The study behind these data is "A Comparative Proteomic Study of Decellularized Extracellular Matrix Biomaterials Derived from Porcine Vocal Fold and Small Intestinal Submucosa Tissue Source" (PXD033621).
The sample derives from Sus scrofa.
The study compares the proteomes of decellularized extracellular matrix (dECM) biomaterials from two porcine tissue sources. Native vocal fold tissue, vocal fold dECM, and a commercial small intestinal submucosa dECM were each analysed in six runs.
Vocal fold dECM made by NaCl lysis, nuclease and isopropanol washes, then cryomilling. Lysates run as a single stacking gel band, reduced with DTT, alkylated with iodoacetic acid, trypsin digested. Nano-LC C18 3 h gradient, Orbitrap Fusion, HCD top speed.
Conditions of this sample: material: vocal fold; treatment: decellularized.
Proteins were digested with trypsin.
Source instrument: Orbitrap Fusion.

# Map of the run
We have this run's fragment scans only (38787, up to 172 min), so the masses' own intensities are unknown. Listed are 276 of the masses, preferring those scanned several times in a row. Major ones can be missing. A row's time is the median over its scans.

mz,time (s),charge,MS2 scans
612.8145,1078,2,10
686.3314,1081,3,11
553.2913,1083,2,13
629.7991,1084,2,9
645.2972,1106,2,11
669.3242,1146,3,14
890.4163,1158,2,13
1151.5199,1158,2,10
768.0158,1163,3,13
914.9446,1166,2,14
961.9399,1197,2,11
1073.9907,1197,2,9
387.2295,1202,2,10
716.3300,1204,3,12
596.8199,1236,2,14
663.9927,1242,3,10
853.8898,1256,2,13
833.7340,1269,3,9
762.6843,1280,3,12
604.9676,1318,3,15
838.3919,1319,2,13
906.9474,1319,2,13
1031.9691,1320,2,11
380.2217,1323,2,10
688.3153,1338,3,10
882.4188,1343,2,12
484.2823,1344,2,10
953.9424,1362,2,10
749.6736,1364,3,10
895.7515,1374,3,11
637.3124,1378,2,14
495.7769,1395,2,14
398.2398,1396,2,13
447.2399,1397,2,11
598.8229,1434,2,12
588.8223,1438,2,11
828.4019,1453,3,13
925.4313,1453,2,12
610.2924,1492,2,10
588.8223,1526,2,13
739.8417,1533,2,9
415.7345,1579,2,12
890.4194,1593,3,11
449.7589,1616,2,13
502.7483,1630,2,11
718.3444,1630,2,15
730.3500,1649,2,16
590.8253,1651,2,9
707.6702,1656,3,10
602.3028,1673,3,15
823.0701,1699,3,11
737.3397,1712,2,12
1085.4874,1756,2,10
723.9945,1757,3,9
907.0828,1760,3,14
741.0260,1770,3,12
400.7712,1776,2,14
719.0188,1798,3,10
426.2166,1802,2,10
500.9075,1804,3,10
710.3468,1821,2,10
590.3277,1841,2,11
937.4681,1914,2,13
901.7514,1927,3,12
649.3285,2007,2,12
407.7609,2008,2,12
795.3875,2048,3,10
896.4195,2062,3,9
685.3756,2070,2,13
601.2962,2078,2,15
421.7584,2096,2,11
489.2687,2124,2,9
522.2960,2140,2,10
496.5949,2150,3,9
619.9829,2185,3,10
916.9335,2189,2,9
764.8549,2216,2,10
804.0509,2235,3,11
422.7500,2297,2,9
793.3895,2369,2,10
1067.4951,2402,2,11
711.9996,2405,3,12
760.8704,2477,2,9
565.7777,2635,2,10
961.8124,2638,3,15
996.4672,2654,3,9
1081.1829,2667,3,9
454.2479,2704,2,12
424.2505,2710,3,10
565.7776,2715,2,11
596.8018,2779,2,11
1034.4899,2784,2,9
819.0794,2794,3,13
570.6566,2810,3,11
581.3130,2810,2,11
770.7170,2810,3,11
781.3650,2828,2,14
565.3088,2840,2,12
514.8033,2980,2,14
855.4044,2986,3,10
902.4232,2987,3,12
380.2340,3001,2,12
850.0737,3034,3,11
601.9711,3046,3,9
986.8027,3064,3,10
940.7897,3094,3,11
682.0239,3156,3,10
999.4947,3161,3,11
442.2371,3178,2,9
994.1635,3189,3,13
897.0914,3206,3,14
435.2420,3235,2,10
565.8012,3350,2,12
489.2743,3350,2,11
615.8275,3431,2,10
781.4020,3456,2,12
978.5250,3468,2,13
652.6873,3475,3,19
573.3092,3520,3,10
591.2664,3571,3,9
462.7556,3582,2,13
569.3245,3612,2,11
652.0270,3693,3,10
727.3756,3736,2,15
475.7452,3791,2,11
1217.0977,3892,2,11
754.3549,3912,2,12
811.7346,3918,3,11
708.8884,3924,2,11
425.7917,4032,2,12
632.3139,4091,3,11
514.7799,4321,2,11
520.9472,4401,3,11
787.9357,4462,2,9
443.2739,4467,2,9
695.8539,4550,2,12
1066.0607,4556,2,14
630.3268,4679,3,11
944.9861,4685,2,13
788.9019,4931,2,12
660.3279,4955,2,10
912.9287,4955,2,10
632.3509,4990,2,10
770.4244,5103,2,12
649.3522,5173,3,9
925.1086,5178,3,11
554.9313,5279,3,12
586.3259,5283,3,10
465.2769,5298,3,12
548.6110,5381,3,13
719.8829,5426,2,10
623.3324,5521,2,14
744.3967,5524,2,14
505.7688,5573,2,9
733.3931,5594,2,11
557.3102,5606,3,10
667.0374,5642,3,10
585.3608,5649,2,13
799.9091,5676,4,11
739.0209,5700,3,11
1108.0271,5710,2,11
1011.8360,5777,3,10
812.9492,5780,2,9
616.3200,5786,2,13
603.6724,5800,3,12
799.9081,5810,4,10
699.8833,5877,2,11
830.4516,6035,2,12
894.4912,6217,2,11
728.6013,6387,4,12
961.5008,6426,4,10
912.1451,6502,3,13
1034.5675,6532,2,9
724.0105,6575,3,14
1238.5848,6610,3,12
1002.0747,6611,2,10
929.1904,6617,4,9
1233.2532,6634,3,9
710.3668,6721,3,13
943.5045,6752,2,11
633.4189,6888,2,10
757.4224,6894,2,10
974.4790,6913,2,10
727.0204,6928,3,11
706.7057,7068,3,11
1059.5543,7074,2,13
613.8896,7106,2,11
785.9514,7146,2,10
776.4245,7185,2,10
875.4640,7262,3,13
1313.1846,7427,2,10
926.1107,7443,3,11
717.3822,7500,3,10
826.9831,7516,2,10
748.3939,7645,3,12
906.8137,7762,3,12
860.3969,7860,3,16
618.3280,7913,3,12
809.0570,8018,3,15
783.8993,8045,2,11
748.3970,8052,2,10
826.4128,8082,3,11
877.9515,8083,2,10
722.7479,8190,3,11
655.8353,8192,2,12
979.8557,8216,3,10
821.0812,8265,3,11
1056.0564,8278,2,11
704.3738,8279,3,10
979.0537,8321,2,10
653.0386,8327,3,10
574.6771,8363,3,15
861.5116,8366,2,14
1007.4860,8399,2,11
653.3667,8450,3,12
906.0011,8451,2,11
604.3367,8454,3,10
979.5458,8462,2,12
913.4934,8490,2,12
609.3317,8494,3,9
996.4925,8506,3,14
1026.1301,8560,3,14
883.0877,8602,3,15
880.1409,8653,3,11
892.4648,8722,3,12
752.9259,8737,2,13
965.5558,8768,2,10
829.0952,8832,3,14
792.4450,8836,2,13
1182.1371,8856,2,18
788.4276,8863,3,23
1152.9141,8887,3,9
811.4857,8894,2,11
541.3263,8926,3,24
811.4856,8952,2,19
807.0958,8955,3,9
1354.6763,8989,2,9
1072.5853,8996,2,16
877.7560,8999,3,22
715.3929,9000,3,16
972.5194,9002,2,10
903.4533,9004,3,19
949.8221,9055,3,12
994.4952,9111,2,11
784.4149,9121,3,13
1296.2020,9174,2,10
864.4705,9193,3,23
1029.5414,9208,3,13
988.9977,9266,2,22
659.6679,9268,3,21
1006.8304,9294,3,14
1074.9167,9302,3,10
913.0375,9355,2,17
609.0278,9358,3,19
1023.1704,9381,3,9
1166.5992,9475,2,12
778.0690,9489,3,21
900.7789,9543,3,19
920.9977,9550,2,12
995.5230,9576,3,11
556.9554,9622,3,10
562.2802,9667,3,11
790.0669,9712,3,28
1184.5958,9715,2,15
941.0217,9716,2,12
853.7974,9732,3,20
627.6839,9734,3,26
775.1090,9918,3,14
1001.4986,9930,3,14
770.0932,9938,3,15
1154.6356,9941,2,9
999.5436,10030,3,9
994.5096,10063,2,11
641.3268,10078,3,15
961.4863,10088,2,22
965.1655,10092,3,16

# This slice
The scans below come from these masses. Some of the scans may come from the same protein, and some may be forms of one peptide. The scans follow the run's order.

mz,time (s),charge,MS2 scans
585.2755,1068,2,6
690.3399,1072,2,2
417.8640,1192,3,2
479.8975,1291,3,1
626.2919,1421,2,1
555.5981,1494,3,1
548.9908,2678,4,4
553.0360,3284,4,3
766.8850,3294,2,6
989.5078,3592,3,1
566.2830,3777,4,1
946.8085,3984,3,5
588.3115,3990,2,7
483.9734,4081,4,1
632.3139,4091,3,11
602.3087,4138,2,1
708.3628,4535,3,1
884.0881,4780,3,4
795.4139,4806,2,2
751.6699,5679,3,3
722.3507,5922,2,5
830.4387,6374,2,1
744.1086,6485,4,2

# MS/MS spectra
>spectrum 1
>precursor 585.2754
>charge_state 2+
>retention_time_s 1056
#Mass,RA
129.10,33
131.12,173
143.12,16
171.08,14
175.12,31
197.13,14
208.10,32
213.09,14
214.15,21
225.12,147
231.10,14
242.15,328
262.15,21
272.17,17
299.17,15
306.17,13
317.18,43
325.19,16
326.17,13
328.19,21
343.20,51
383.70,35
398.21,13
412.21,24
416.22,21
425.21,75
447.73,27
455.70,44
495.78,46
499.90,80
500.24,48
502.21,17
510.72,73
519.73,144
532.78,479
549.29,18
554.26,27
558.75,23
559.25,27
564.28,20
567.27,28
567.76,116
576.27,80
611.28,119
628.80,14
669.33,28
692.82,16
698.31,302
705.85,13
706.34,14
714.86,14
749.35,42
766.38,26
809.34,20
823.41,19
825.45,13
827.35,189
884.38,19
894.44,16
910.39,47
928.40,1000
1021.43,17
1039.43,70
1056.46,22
Call: LQTESGEYSR
Match confidence: high, 99%
Annotation:
175.12	y1
262.15	y2
425.21	y3
554.26	y4
611.28	y5
698.31	y6
827.35	y7
928.40	y8
1056.46	y9
242.15	b2
343.20	b3
809.34	y7-H2O
910.39	y8-H2O
455.70	y8-H2O^2+
1039.43	y9-NH3
519.73	y9-H2O^2+
225.12	b2-NH3
325.19	b3-H2O
326.17	b3-NH3
214.15	a2
576.27	parent-H2O^2+
213.09	int TE-H2O
231.10	int TE

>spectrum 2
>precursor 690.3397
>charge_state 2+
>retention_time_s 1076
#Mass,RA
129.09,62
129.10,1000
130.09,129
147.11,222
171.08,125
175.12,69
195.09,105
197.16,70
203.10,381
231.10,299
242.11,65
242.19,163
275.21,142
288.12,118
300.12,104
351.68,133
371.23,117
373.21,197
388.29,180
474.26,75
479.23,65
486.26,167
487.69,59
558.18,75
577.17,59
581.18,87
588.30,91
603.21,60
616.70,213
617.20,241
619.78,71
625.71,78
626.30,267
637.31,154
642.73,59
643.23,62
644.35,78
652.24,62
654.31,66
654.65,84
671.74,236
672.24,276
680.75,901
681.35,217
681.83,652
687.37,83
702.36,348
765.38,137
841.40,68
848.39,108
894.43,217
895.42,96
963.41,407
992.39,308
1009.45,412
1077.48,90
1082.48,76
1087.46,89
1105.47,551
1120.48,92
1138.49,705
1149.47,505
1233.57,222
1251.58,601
Call: KLEDEC(cm)SELKK
Match confidence: high, 99%
Annotation:
147.11	y1
275.21	y2
388.29	y3
765.38	y6
894.43	y7
1009.45	y8
1138.49	y9
1251.58	y10
626.30	y10^2+
242.19	b2
371.23	b3
486.26	b4
992.39	b8
1105.47	b9
1233.57	b10
129.10	y1-H2O
130.09	y1-NH3
1120.48	y9-H2O
487.69	b8-H2O^2+
1087.46	b9-H2O
1077.48	a9
681.83	parent-NH3^2+

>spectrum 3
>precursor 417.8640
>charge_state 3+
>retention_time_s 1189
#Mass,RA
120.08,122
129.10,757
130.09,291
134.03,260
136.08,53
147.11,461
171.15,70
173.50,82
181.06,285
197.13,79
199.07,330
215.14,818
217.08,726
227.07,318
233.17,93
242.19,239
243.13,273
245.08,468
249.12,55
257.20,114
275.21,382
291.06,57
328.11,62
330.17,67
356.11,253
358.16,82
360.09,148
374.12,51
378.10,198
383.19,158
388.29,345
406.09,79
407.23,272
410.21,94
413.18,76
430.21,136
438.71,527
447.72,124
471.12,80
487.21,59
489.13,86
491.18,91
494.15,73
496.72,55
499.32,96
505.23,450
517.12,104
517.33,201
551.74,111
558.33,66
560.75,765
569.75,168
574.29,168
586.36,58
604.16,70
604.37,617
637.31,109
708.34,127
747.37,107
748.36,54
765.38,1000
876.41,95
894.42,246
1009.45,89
Relative to scan 2, this peptide measures about 128.09 Da lighter. The peaks in common include that scan's y1, y2, y3, y6, y7 and y8. Shifted by that mass: that scan's b3 to 243.13 (b2 here), b4 to 358.16 (b3 here).
Call: LEDEC(cm)SELKK
Match confidence: high, 99%
Annotation:
147.11	y1
275.21	y2
388.29	y3
517.33	y4
604.37	y5
765.38	y6
383.19	y6^2+
894.42	y7
447.72	y7^2+
1009.45	y8
505.23	y8^2+
569.75	y9^2+
243.13	b2
358.16	b3
129.10	y1-H2O
130.09	y1-NH3
257.20	y2-H2O
499.32	y4-H2O
586.36	y5-H2O
747.37	y6-H2O
748.36	y6-NH3
876.41	y7-H2O
438.71	y7-H2O^2+
496.72	y8-NH3^2+
560.75	y9-H2O^2+
215.14	a2
330.17	a3
199.07	int SE-H2O
217.08	int SE
227.07	int ED-H2O
242.19	int LK
245.08	int ED
291.06	int EC(cm)
356.11	int EDE-H2O
360.09	int EC(cm)S-H2O
374.12	int EDE
378.10	int EC(cm)S
406.09	int DEC(cm)
491.18	int C(cm)SEL

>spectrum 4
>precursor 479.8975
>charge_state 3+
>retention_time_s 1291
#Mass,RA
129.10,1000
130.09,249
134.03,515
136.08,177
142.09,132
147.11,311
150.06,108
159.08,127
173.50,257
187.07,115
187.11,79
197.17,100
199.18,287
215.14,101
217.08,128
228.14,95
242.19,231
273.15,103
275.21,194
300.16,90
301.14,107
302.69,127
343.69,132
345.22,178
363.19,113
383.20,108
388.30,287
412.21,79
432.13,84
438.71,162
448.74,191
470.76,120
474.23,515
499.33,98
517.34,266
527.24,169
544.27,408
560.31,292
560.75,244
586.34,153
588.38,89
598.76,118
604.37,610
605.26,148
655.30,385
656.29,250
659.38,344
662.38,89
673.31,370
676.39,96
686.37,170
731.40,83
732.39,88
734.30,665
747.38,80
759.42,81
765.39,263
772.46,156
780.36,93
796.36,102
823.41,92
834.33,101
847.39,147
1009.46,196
Call: no reliable match

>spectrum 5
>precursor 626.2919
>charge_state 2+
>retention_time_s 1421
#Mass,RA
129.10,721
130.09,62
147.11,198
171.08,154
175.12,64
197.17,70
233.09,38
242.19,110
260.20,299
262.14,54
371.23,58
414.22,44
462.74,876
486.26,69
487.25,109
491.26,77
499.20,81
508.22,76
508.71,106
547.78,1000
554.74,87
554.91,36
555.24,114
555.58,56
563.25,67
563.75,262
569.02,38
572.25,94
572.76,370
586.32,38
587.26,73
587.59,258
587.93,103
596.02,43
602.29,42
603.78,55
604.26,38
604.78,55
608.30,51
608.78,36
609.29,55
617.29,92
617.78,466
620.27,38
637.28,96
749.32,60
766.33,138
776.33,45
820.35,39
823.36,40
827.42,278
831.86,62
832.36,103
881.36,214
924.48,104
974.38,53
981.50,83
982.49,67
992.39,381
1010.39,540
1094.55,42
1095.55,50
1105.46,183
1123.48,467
Against scan 2, the neutral mass is about 128.10 Da lighter. Recurring here: scan 2's b2, b3, b4, b8, b9 and y1. Moved by the same mass: scan 2's y3 to 260.20 (y2 here), y6 to 637.28 (y5 here), y7 to 766.33 (y6 here), y8 to 881.36 (y7 here), y9 to 1010.39 (y8 here).
Call: KLEDEC(cm)SELK
Match confidence: high, 99%
Annotation:
147.11	y1
260.20	y2
637.28	y5
766.33	y6
881.36	y7
1010.39	y8
1123.48	y9
242.19	b2
371.23	b3
486.26	b4
992.39	b8
1105.46	b9
129.10	y1-H2O
130.09	y1-NH3
974.38	b8-H2O
617.29	parent-H2O^2+
617.78	parent-NH3^2+

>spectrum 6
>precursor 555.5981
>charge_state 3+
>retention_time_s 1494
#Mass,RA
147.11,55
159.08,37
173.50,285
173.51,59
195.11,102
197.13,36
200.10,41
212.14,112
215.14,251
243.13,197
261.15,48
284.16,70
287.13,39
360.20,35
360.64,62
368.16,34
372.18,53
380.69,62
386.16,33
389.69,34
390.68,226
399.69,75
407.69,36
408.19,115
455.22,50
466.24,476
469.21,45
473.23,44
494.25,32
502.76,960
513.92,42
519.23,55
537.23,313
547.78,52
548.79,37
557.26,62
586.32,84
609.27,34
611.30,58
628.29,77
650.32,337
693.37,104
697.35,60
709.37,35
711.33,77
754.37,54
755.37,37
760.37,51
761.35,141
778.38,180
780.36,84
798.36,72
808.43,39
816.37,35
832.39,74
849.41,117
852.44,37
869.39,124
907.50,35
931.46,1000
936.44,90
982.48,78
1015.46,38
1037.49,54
Call: LEEAGGATSAQIEM(ox)NK
Match confidence: high, 99%
Annotation:
147.11	y1
261.15	y2
408.19	y3
537.23	y4
650.32	y5
778.38	y6
389.69	y6^2+
849.41	y7
936.44	y8
1037.49	y9
243.13	b2
372.18	b3
557.26	b6
628.29	b7
816.37	b9
1015.46	b11
519.23	y4-H2O
586.32	y5-CH4SO
760.37	y6-H2O
761.35	y6-NH3
380.69	y6-H2O^2+
832.39	y7-NH3
711.33	b8-H2O
798.36	b9-H2O
869.39	b10-H2O
215.14	a2
287.13	int SAQ

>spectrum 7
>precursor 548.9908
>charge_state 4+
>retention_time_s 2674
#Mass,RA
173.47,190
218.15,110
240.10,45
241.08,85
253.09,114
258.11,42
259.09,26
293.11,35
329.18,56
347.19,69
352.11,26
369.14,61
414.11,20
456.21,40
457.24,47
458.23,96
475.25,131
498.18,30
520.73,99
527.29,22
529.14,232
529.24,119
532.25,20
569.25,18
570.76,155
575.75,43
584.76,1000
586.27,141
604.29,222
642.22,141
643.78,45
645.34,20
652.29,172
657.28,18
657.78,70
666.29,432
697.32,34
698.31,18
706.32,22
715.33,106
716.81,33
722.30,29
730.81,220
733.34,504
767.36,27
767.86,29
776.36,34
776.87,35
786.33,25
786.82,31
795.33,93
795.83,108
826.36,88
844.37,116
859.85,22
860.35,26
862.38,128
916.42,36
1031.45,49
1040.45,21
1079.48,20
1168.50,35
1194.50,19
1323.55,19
Call: HDC(cm)DLLREQYEEEQEAK
Match confidence: high, 99%
Annotation:
218.15	y2
347.19	y3
475.25	y4
604.29	y5
733.34	y6
862.38	y7
776.36	y12^2+
253.09	b2
414.11	b3
529.14	b4
642.22	b5
456.21	b7^2+
1040.45	b8
520.73	b8^2+
1168.50	b9
584.76	b9^2+
666.29	b10^2+
730.81	b11^2+
795.33	b12^2+
859.85	b13^2+
329.18	y3-H2O
457.24	y4-H2O
458.23	y4-NH3
715.33	y6-H2O
844.37	y7-H2O
767.36	y12-H2O^2+
575.75	b9-H2O^2+
657.28	b10-H2O^2+
657.78	b10-NH3^2+
722.30	b11-NH3^2+
786.33	b12-H2O^2+
786.82	b12-NH3^2+
240.10	int EQ-H2O
241.08	int EE-H2O
258.11	int EQ
259.09	int EE
293.11	int YE
527.29	int LREQ
767.86	y12-H2O^2+ isotope
776.87	y12^2+ isotope
795.83	b12^2+ isotope
860.35	b13^2+ isotope

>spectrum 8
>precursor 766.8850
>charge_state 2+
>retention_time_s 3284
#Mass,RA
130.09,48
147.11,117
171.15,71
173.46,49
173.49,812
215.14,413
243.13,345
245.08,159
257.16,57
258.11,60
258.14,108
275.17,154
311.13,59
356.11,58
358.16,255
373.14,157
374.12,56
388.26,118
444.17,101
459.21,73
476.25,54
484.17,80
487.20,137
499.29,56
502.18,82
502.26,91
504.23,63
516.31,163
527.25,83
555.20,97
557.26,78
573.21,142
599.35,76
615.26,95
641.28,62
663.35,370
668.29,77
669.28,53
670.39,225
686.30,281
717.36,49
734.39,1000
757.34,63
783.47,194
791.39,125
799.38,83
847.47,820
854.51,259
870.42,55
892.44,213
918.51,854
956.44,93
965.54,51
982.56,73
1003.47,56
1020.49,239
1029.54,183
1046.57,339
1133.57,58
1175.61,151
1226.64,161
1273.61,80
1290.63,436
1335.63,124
Call: IEDEQALAM(ox)QLQK
Match confidence: high, 99%
Annotation:
147.11	y1
275.17	y2
388.26	y3
516.31	y4
663.35	y5
734.39	y6
847.47	y7
918.51	y8
1046.57	y9
1175.61	y10
1290.63	y11
243.13	b2
358.16	b3
487.20	b4
615.26	b5
686.30	b6
799.38	b7
870.42	b8
130.09	y1-NH3
257.16	y2-H2O
258.14	y2-NH3
499.29	y4-NH3
599.35	y5-CH4SO
670.39	y6-CH4SO
717.36	y6-NH3
783.47	y7-CH4SO
854.51	y8-CH4SO
982.56	y9-CH4SO
1029.54	y9-NH3
1226.64	y11-CH4SO
1273.61	y11-NH3
668.29	b6-H2O
669.28	b6-NH3
215.14	a2
459.21	a4
245.08	int ED
258.11	int EQ
356.11	int EDE-H2O
373.14	int DEQ
374.12	int EDE
444.17	int DEQA
502.18	int EDEQ
Looks chimeric with: VVDSLQTSLDAETR (2+, m/z 767.39): y4 476.25, y7 791.39, y8 892.44, y9 1020.49, y10 1133.57, y12 1335.63

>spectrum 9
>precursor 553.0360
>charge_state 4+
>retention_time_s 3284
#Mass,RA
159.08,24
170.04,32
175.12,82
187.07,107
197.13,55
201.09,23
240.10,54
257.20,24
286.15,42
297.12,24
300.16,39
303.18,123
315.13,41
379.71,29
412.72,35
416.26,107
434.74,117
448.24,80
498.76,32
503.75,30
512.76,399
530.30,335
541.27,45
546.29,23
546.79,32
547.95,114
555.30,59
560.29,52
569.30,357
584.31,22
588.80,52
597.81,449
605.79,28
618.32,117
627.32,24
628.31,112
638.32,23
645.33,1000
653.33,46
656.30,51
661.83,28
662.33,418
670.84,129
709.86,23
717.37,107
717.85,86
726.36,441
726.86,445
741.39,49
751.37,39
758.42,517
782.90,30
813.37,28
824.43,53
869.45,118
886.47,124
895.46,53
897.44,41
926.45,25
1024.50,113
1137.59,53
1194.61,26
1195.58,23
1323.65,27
Call: KK(cm)HADSVAELGEQIDNLQR
Match confidence: very low, 35%
Other possibilities: K(cm)KHADSVAELGEQIDNLQR, very low, 30%
Same sequence; the site is what is uncertain.
Annotation (top candidate):
175.12	y1
303.18	y2
416.26	y3
530.30	y4
645.33	y5
758.42	y6
379.71	y6^2+
886.47	y7
638.32	b5
824.43	b7
412.72	b7^2+
895.46	b8
448.24	b8^2+
1024.50	b9
512.76	b9^2+
1137.59	b10
569.30	b10^2+
1194.61	b11
597.81	b11^2+
1323.65	b12
662.33	b12^2+
726.36	b13^2+
782.90	b14^2+
897.44	b16^2+
286.15	y2-NH3
627.32	y5-H2O
628.31	y5-NH3
741.39	y6-NH3
869.45	y7-NH3
434.74	y7-H2O^2+
584.31	y10-H2O^2+
503.75	b9-H2O^2+
560.29	b10-H2O^2+
588.80	b11-H2O^2+
653.33	b12-H2O^2+
717.85	b13-NH3^2+
159.08	int AD-CO
187.07	int AD
201.09	int AE
297.12	int GEQ-H2O
300.16	int VAE
315.13	int GEQ
726.86	b13^2+ isotope

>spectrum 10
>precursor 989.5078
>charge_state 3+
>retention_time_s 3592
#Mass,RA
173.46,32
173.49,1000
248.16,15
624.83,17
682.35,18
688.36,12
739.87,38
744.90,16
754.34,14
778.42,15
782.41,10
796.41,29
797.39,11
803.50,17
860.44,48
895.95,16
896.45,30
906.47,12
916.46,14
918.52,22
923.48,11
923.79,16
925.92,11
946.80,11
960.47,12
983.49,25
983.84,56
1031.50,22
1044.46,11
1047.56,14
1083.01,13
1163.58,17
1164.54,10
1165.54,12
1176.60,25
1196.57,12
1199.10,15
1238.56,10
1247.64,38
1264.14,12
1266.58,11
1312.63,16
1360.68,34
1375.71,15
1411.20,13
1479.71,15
Call: KALQEAHQQTLDDLQAEEDKVNTLTK
Match confidence: high, 99%
Annotation:
248.16	y2
803.50	y7
918.52	y8
1047.56	y9
1176.60	y10
1247.64	y11
1375.71	y12
688.36	y12^2+
744.90	y13^2+
916.46	y16^2+
1163.58	y20^2+
1199.10	y21^2+
778.42	b7
906.47	b8
624.83	b11^2+
682.35	b12^2+
739.87	b13^2+
796.41	b14^2+
860.44	b15^2+
895.95	b16^2+
960.47	b17^2+
1411.20	y25-NH3^2+
983.49	parent-H2O^3+
983.84	parent-NH3^3+
896.45	b16^2+ isotope

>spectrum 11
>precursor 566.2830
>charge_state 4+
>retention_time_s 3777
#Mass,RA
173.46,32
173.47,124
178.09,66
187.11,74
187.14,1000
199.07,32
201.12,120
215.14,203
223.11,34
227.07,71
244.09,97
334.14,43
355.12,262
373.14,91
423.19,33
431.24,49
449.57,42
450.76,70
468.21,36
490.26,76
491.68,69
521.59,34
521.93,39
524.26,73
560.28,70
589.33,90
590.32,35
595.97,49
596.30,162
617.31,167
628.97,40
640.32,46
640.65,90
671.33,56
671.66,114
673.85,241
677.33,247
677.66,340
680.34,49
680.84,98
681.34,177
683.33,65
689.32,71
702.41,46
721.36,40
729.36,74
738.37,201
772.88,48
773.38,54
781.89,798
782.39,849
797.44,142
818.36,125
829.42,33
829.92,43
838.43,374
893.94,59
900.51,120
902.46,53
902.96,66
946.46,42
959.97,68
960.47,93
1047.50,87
Call: TLEDQLSELK(cm)TKEEEQQR
Match confidence: medium, 75%
Annotation:
431.24	y3
560.28	y4
689.32	y5
818.36	y6
946.46	y7
1047.50	y8
524.26	y8^2+
617.31	y9^2+
673.85	y10^2+
449.57	y10^3+
738.37	y11^2+
781.89	y12^2+
521.59	y12^3+
838.43	y13^2+
902.46	y14^2+
959.97	y15^2+
640.32	y15^3+
683.33	y16^3+
215.14	b2
729.36	y11-H2O^2+
772.88	y12-H2O^2+
773.38	y12-NH3^2+
829.42	y13-H2O^2+
829.92	y13-NH3^2+
893.94	y14-NH3^2+
187.14	a2
201.12	int LS
244.09	int DQ
355.12	int EDQ-H2O
373.14	int EDQ
521.93	y12^3+ isotope
640.65	y15^3+ isotope
782.39	y12^2+ isotope
902.96	y14^2+ isotope
960.47	y15^2+ isotope

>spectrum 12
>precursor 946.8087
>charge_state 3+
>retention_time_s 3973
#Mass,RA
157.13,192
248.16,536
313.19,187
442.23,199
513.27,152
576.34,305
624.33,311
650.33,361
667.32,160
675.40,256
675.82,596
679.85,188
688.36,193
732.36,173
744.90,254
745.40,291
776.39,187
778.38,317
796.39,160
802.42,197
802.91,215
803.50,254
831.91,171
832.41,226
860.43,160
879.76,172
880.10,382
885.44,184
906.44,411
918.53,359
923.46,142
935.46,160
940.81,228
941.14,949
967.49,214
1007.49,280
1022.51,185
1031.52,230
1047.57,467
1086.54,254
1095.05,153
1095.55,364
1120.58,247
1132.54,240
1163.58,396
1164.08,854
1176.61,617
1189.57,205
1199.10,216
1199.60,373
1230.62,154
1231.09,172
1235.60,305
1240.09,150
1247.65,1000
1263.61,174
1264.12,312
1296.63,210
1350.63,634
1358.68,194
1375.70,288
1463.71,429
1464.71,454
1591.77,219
Compared with scan 10, this peptide measures about 128.10 Da lighter. Shared peaks include that scan's y9, y10, y11, y12, y12^2+, y13^2+, y20^2+ and y21^2+. Shifted by that mass, divided by the ion's charge: scan 10's b7 to 650.33 (b6 here), b8 to 778.38 (b7 here), b13^2+ to 675.82 (b12^2+ here), b14^2+ to 732.36 (b13^2+ here), b15^2+ to 796.39 (b14^2+ here).
Call: ALQEAHQQTLDDLQAEEDKVNTLTK
Match confidence: high, 99%
Annotation:
248.16	y2
576.34	y5
675.40	y6
803.50	y7
918.53	y8
1047.57	y9
1176.61	y10
1247.65	y11
624.33	y11^2+
1375.70	y12
688.36	y12^2+
744.90	y13^2+
802.42	y14^2+
1095.05	y19^2+
1163.58	y20^2+
1199.10	y21^2+
1263.61	y22^2+
885.44	y23^3+
313.19	b3
442.23	b4
513.27	b5
650.33	b6
778.38	b7
906.44	b8
1007.49	b9
1120.58	b10
1235.60	b11
1350.63	b12
675.82	b12^2+
1463.71	b13
732.36	b13^2+
1591.77	b14
796.39	b14^2+
831.91	b15^2+
1230.62	y11-NH3
1358.68	y12-NH3
679.85	y12-NH3^2+
1022.51	y18-NH3^2+
1086.54	y19-NH3^2+
1231.09	b22-NH3^2+
157.13	a2
940.81	parent-H2O^3+
941.14	parent-NH3^3+
745.40	y13^2+ isotope
802.91	y14^2+ isotope
832.41	b15^2+ isotope
1095.55	y19^2+ isotope
1164.08	y20^2+ isotope
1199.60	y21^2+ isotope
1264.12	y22^2+ isotope
1464.71	b13 isotope

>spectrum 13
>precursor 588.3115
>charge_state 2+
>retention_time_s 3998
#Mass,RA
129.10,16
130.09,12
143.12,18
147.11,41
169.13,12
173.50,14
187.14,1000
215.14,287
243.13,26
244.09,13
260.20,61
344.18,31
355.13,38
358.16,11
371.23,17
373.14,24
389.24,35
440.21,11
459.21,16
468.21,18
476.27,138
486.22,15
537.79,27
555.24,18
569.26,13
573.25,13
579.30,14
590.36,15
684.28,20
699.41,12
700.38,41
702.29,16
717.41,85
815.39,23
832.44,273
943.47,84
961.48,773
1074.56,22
Call: TLEDQLSELK
Match confidence: high, 99%
Annotation:
147.11	y1
260.20	y2
389.24	y3
476.27	y4
717.41	y6
832.44	y7
961.48	y8
1074.56	y9
537.79	y9^2+
215.14	b2
344.18	b3
459.21	b4
129.10	y1-H2O
130.09	y1-NH3
371.23	y3-H2O
699.41	y6-H2O
700.38	y6-NH3
943.47	y8-H2O
569.26	b5-H2O
187.14	a2
579.30	parent-H2O^2+
243.13	int LE
244.09	int DQ
355.13	int EDQ-H2O
358.16	int LED
373.14	int EDQ
486.22	int LEDQ

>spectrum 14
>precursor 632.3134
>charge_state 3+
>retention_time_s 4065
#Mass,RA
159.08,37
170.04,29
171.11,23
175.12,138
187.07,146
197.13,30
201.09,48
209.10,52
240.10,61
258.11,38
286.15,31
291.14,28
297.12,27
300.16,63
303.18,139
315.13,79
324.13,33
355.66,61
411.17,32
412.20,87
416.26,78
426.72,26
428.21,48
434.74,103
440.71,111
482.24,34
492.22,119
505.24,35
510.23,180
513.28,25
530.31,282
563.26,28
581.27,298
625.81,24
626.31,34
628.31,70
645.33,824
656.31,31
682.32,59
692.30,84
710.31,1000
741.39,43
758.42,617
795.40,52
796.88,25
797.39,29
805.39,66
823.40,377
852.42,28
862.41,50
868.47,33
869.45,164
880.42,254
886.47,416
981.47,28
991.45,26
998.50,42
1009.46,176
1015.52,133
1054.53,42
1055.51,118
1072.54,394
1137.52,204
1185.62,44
Call: HADSVAELGEQIDNLQR
Match confidence: high, 99%
Annotation:
175.12	y1
303.18	y2
416.26	y3
530.31	y4
645.33	y5
758.42	y6
886.47	y7
1015.52	y8
1072.54	y9
1185.62	y10
209.10	b2
324.13	b3
411.17	b4
510.23	b5
581.27	b6
291.14	b6^2+
710.31	b7
355.66	b7^2+
823.40	b8
412.20	b8^2+
880.42	b9
440.71	b9^2+
1009.46	b10
505.24	b10^2+
1137.52	b11
625.81	b12^2+
796.88	b15^2+
286.15	y2-NH3
513.28	y4-NH3
628.31	y5-NH3
741.39	y6-NH3
868.47	y7-H2O
869.45	y7-NH3
434.74	y7-H2O^2+
998.50	y8-NH3
1054.53	y9-H2O
1055.51	y9-NH3
492.22	b5-H2O
563.26	b6-H2O
692.30	b7-H2O
805.39	b8-H2O
862.41	b9-H2O
991.45	b10-H2O
482.24	a5
682.32	a7
795.40	a8
852.42	a9
981.47	a10
626.31	parent-H2O^3+
159.08	int AD-CO
171.11	int VA
187.07	int AD
201.09	int AE
240.10	int EQ-H2O
258.11	int EQ
297.12	int GEQ-H2O
300.16	int VAE
315.13	int GEQ
428.21	int LGEQ
797.39	b15^2+ isotope

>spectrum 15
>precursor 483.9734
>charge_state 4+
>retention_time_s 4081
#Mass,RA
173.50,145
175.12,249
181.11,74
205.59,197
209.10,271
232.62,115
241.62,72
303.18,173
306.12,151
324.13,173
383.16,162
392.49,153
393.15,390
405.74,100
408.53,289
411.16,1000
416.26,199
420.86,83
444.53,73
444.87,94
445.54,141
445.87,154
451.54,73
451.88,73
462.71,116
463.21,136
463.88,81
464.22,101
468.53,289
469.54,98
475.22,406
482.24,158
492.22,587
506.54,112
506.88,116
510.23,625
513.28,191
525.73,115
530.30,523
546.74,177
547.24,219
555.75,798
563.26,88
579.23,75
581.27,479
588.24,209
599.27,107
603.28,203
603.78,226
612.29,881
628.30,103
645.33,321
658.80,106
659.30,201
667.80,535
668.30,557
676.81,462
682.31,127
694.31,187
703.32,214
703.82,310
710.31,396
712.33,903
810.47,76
Against scan 14, the neutral mass is about 37.95 Da heavier. Shared peaks include scan 14's b5, b6, b7, y1, y2, y3, y4 and y5.
Call: HADSVAELGEQIDNLQR plus a calcium ion in place of two protons (+37.947 Da), site not determined
Match confidence: fairly high, 90%
Annotation:
175.12	y1
303.18	y2
416.26	y3
530.30	y4
645.33	y5
555.75	y9^2+
612.29	y10^2+
676.81	y11^2+
712.33	y12^2+
209.10	b2
324.13	b3
411.16	b4
510.23	b5
581.27	b6
710.31	b7
588.24	b11^2+
513.28	y4-NH3
628.30	y5-NH3
546.74	y9-H2O^2+
603.28	y10-H2O^2+
603.78	y10-NH3^2+
667.80	y11-H2O^2+
703.32	y12-H2O^2+
306.12	b3-H2O
393.15	b4-H2O
492.22	b5-H2O
563.26	b6-H2O
579.23	b11-H2O^2+
181.11	a2
482.24	a5
682.31	a7
547.24	y9-H2O^2+ isotope
668.30	y11-H2O^2+ isotope
703.82	y12-H2O^2+ isotope

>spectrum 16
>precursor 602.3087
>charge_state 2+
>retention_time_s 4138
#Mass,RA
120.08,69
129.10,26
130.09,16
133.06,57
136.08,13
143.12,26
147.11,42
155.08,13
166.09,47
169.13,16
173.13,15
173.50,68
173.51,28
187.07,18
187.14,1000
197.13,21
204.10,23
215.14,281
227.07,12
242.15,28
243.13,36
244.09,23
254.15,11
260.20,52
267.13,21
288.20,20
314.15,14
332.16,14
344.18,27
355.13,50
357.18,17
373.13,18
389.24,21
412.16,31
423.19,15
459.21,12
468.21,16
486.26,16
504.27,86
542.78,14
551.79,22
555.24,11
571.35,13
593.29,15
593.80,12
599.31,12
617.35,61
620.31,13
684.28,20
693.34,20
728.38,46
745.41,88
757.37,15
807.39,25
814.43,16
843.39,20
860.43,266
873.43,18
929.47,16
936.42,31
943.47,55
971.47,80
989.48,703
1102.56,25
Relative to scan 13, this peptide measures about 27.99 Da heavier. Recurring here: that scan's b2, b3, b4, y1, y2 and y3. Moved by the same mass: scan 13's y4 to 504.27, y6 to 745.41, y7 to 860.43, y8 to 989.48, y9 to 1102.56.
Call: TLEDQLS(fo)ELK
Match confidence: fairly high, 90%
Annotation:
147.11	y1
260.20	y2
389.24	y3
504.27	y4
617.35	y5
745.41	y6
860.43	y7
989.48	y8
1102.56	y9
551.79	y9^2+
215.14	b2
344.18	b3
459.21	b4
129.10	y1-H2O
130.09	y1-NH3
486.26	y4-H2O
728.38	y6-NH3
971.47	y8-H2O
542.78	y9-H2O^2+
197.13	b2-H2O
187.14	a2
593.80	parent-NH3^2+
242.15	int QL
243.13	int LE
244.09	int DQ
355.13	int EDQ-H2O
357.18	int DQL
373.13	int EDQ

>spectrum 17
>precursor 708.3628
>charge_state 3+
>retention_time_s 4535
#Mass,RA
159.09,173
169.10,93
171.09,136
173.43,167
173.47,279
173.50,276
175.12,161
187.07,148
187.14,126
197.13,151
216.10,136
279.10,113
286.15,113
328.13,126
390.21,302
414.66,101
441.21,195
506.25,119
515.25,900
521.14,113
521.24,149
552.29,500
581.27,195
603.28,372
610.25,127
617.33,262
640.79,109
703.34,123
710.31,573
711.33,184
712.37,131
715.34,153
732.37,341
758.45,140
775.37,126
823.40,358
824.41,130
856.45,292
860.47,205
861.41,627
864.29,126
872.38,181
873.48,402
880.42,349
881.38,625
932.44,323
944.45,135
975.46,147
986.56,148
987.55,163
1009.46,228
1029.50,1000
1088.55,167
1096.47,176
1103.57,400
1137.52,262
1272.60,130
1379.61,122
Call: unassigned

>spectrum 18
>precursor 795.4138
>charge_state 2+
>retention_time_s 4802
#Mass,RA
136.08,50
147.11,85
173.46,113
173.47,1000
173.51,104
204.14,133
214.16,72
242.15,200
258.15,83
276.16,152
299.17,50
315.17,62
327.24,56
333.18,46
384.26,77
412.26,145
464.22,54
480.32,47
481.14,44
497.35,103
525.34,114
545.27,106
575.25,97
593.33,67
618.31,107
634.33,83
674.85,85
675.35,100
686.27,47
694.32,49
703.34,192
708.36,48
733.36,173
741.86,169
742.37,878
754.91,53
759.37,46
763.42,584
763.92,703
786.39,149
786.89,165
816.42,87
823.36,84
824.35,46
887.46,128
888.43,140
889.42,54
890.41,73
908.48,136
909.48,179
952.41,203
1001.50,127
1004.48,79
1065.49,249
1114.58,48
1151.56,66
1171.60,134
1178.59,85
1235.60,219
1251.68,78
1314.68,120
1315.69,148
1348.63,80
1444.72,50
Call: AGLLGLLEEM(ox)RDEK
Match confidence: high, 99%
Annotation:
147.11	y1
276.16	y2
694.32	y5
823.36	y6
952.41	y7
1065.49	y8
1178.59	y9
1235.60	y10
618.31	y10^2+
674.85	y11^2+
242.15	b3
412.26	b5
525.34	b6
1314.68	b12
258.15	y2-H2O
759.37	y6-CH4SO
1001.50	y8-CH4SO
1114.58	y9-CH4SO
1171.60	y10-CH4SO
214.16	a3
384.26	a5
497.35	a6
763.42	parent-CH4SO^2+
675.35	y11^2+ isotope
763.92	parent-CH4SO^2+ isotope
1315.69	b12 isotope

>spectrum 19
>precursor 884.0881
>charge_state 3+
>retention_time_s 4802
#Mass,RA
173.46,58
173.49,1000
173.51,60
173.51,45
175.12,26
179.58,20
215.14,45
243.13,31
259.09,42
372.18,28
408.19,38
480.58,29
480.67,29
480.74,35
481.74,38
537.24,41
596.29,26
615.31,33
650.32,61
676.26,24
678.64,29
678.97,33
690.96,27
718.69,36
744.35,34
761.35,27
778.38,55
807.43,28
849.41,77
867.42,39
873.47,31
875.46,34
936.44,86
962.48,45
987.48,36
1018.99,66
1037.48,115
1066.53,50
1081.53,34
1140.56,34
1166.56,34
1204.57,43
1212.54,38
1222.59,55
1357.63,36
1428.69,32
Compared with scan 6, the neutral mass is about 985.47 Da heavier. Recurring here: scan 6's y3, y4, y5, y6, y7, y8 and y9. Moved by the same mass: that scan's b3 to 1357.63 (b11 here).
Call: ELEEISERLEEAGGATSAQIEM(ox)NK
Match confidence: high, 99%
Annotation:
408.19	y3
537.24	y4
650.32	y5
778.38	y6
849.41	y7
936.44	y8
1037.48	y9
1222.59	y12
1018.99	y19^2+
1204.57	y22^2+
243.13	b2
372.18	b3
1357.63	b11
1428.69	b12
761.35	y6-NH3
1066.53	y20-H2O^2+
596.29	b5-H2O
215.14	a2

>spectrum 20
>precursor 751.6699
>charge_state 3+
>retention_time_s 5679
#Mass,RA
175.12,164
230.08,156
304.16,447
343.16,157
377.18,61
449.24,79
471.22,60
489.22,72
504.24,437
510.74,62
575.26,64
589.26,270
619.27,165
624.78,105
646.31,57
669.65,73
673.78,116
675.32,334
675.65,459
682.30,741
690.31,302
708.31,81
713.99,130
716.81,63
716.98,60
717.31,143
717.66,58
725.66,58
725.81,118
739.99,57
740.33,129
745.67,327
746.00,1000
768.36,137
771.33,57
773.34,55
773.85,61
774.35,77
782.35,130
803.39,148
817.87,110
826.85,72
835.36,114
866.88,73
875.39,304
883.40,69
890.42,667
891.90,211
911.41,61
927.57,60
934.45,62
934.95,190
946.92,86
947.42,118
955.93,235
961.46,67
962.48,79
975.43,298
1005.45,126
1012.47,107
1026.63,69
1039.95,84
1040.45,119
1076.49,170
Call: NDLQLQVQAEADSLADAEER, carrying a calcium ion in place of two protons (+37.947 Da) at an undetermined site
Match confidence: fairly high, 90%
Annotation:
175.12	y1
304.16	y2
504.24	y4
619.27	y5
690.31	y6
803.39	y7
890.42	y8
1005.45	y9
1076.49	y10
771.33	y14^2+
835.36	y15^2+
891.90	y16^2+
955.93	y17^2+
1012.47	y18^2+
675.32	y18^3+
230.08	b2
343.16	b3
471.22	b4
946.92	y17-H2O^2+
947.42	y17-NH3^2+
745.67	parent-H2O^3+
746.00	parent-NH3^3+
675.65	y18^3+ isotope

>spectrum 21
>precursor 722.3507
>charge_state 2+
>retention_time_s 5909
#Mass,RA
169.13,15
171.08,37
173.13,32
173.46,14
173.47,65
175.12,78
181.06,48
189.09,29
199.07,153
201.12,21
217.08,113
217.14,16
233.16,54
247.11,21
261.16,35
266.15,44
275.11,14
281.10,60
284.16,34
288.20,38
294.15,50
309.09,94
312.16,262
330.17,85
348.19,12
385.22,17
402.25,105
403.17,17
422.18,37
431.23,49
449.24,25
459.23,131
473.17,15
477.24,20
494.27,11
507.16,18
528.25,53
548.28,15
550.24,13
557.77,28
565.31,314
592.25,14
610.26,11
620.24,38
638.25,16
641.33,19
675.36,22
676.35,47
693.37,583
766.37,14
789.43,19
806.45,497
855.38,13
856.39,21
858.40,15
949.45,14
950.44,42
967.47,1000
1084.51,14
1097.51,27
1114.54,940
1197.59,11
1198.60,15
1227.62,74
Call: ESIFC(cm)IQYNIR
Match confidence: high, 99%
Annotation:
175.12	y1
288.20	y2
402.25	y3
565.31	y4
693.37	y5
806.45	y6
967.47	y7
1114.54	y8
557.77	y8^2+
1227.62	y9
217.08	b2
330.17	b3
477.24	b4
638.25	b5
385.22	y3-NH3
548.28	y4-NH3
676.35	y5-NH3
789.43	y6-NH3
950.44	y7-NH3
1097.51	y8-NH3
199.07	b2-H2O
312.16	b3-H2O
459.23	b4-H2O
620.24	b5-H2O
189.09	a2
449.24	a4
610.26	a5
173.13	int SI-CO
201.12	int SI
233.16	int IF-CO
247.11	int C(cm)I-CO
261.16	int IF
275.11	int C(cm)I
281.10	int FC(cm)-CO
309.09	int FC(cm)
348.19	int SIF
403.17	int C(cm)IQ
422.18	int IFC(cm)
550.24	int FC(cm)IQ

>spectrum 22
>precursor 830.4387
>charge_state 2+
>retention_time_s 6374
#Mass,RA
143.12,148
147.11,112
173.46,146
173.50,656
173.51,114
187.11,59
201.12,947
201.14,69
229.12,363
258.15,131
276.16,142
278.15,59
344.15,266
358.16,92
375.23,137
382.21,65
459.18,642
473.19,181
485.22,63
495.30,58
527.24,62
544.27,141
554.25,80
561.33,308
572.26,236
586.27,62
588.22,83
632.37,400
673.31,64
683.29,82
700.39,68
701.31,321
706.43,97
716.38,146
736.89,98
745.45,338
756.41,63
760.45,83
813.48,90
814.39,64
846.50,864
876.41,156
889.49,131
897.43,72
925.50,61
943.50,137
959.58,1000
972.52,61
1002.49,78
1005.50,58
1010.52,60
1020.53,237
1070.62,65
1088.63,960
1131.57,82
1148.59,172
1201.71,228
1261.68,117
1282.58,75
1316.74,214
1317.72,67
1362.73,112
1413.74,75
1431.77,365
Call: DIDDLELTLAK(cm)VEK
Match confidence: medium, 75%
Annotation:
147.11	y1
276.16	y2
375.23	y3
561.33	y4
632.37	y5
745.45	y6
846.50	y7
959.58	y8
1088.63	y9
1201.71	y10
1316.74	y11
1431.77	y12
716.38	y12^2+
229.12	b2
344.15	b3
459.18	b4
572.26	b5
701.31	b6
814.39	b7
258.15	y2-H2O
1070.62	y9-H2O
554.25	b5-H2O
683.29	b6-H2O
897.43	b8-H2O
201.12	a2
544.27	a5
673.31	a6
358.16	int DLE
473.19	int DDLE

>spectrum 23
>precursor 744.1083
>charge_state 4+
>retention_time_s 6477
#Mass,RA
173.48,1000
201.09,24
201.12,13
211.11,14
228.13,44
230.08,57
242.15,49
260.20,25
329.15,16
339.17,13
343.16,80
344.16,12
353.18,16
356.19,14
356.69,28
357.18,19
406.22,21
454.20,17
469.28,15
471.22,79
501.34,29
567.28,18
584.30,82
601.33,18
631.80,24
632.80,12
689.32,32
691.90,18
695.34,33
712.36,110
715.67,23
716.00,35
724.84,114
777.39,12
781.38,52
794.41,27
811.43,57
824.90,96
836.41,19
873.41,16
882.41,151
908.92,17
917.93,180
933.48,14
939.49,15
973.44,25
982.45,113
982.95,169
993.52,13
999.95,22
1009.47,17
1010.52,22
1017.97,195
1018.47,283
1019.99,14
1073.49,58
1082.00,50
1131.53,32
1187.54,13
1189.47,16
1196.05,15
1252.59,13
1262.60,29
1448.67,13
Against scan 20, the neutral mass is about 720.42 Da heavier. Shared peaks include scan 20's b2, b3 and b4. Moved by the same mass, divided by the ion's charge: scan 20's y14^2+ to 1131.53 (y20^2+ here).
Call: NDLQLQVQAEADSLADAEERC(cm)DQLIK
Match confidence: high, 99%
Annotation:
260.20	y2
501.34	y4
777.39	y6
933.48	y7
1262.60	y10
631.80	y10^2+
689.32	y11^2+
1448.67	y12
724.84	y12^2+
781.38	y13^2+
824.90	y14^2+
882.41	y15^2+
917.93	y16^2+
982.45	y17^2+
1017.97	y18^2+
1082.00	y19^2+
1131.53	y20^2+
230.08	b2
343.16	b3
471.22	b4
584.30	b5
712.36	b6
811.43	b7
939.49	b8
1010.52	b9
873.41	y15-H2O^2+
908.92	y16-H2O^2+
973.44	y17-H2O^2+
1073.49	y19-NH3^2+
454.20	b4-NH3
567.28	b5-NH3
695.34	b6-NH3
794.41	b7-NH3
201.09	int AE
201.12	int SL
228.13	int QV
242.15	int LQ
329.15	int QAE
356.19	int QVQ
469.28	int QLQV
982.95	y17^2+ isotope
1018.47	y18^2+ isotope

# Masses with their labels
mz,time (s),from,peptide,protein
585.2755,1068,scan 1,LQTESGEYSR,MYH1
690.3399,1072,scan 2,KLEDEC(cm)SELKK,MYH1 (or a close relative)
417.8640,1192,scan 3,LEDEC(cm)SELKK,MYH1 (or a close relative)
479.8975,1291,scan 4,not assigned,-
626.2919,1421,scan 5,KLEDEC(cm)SELK,MYH1 (or a close relative)
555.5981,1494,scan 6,LEEAGGATSAQIEM(ox)NK,MYH1 (or a close relative)
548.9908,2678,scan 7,HDC(cm)DLLREQYEEEQEAK,MYH1 (or a close relative)
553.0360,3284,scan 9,KK(cm)HADSVAELGEQIDNLQR (only a guess),"MYH1 (or a close relative), if the peptide is right"
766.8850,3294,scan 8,IEDEQALAM(ox)QLQK,MYH1 (or a close relative)
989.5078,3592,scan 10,KALQEAHQQTLDDLQAEEDKVNTLTK,MYH1 (or a close relative)
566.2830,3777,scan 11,TLEDQLSELK(cm)TKEEEQQR (uncertain),"MYH1, if the peptide is right"
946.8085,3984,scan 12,ALQEAHQQTLDDLQAEEDKVNTLTK,MYH1 (or a close relative)
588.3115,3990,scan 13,TLEDQLSELK,MYH1 (or a close relative)
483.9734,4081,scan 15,HADSVAELGEQIDNLQR with a calcium ion in place of two protons (+37.947 Da); the site is not settled,MYH1 (or a close relative)
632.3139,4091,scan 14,HADSVAELGEQIDNLQR,MYH1 (or a close relative)
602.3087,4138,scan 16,TLEDQLS(fo)ELK,MYH1 (or a close relative)
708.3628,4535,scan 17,not assigned,-
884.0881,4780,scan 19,ELEEISERLEEAGGATSAQIEM(ox)NK,MYH1 (or a close relative)
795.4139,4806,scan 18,AGLLGLLEEM(ox)RDEK,MYH1
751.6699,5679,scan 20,"NDLQLQVQAEADSLADAEER plus a calcium ion in place of two protons (+37.947 Da), site not determined",MYH1
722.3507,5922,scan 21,ESIFC(cm)IQYNIR,MYH1 (or a close relative)
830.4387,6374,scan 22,DIDDLELTLAK(cm)VEK (uncertain),"MYH1 (or a close relative), if the peptide is right"
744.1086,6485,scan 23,NDLQLQVQAEADSLADAEERC(cm)DQLIK,MYH1

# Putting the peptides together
- Scans 1, 2, 3, 5, 6, 7, 8, 10, 12, 13, 14, 15, 16, 18, 19, 20, 21 and 23: 16 peptides of Myosin-1 (MYH1, Q9TV61). These scans cover residues 771-784, 813-823, 889-914, 946-956, 1001-1026, 1098-1110, 1146-1169, 1200-1216, 1255-1264, 1284-1293 and 1342-1358 of its 1939 residues. 12 of the peptides could also come from a close relative. Scans 9, 11 and 22 may belong here too.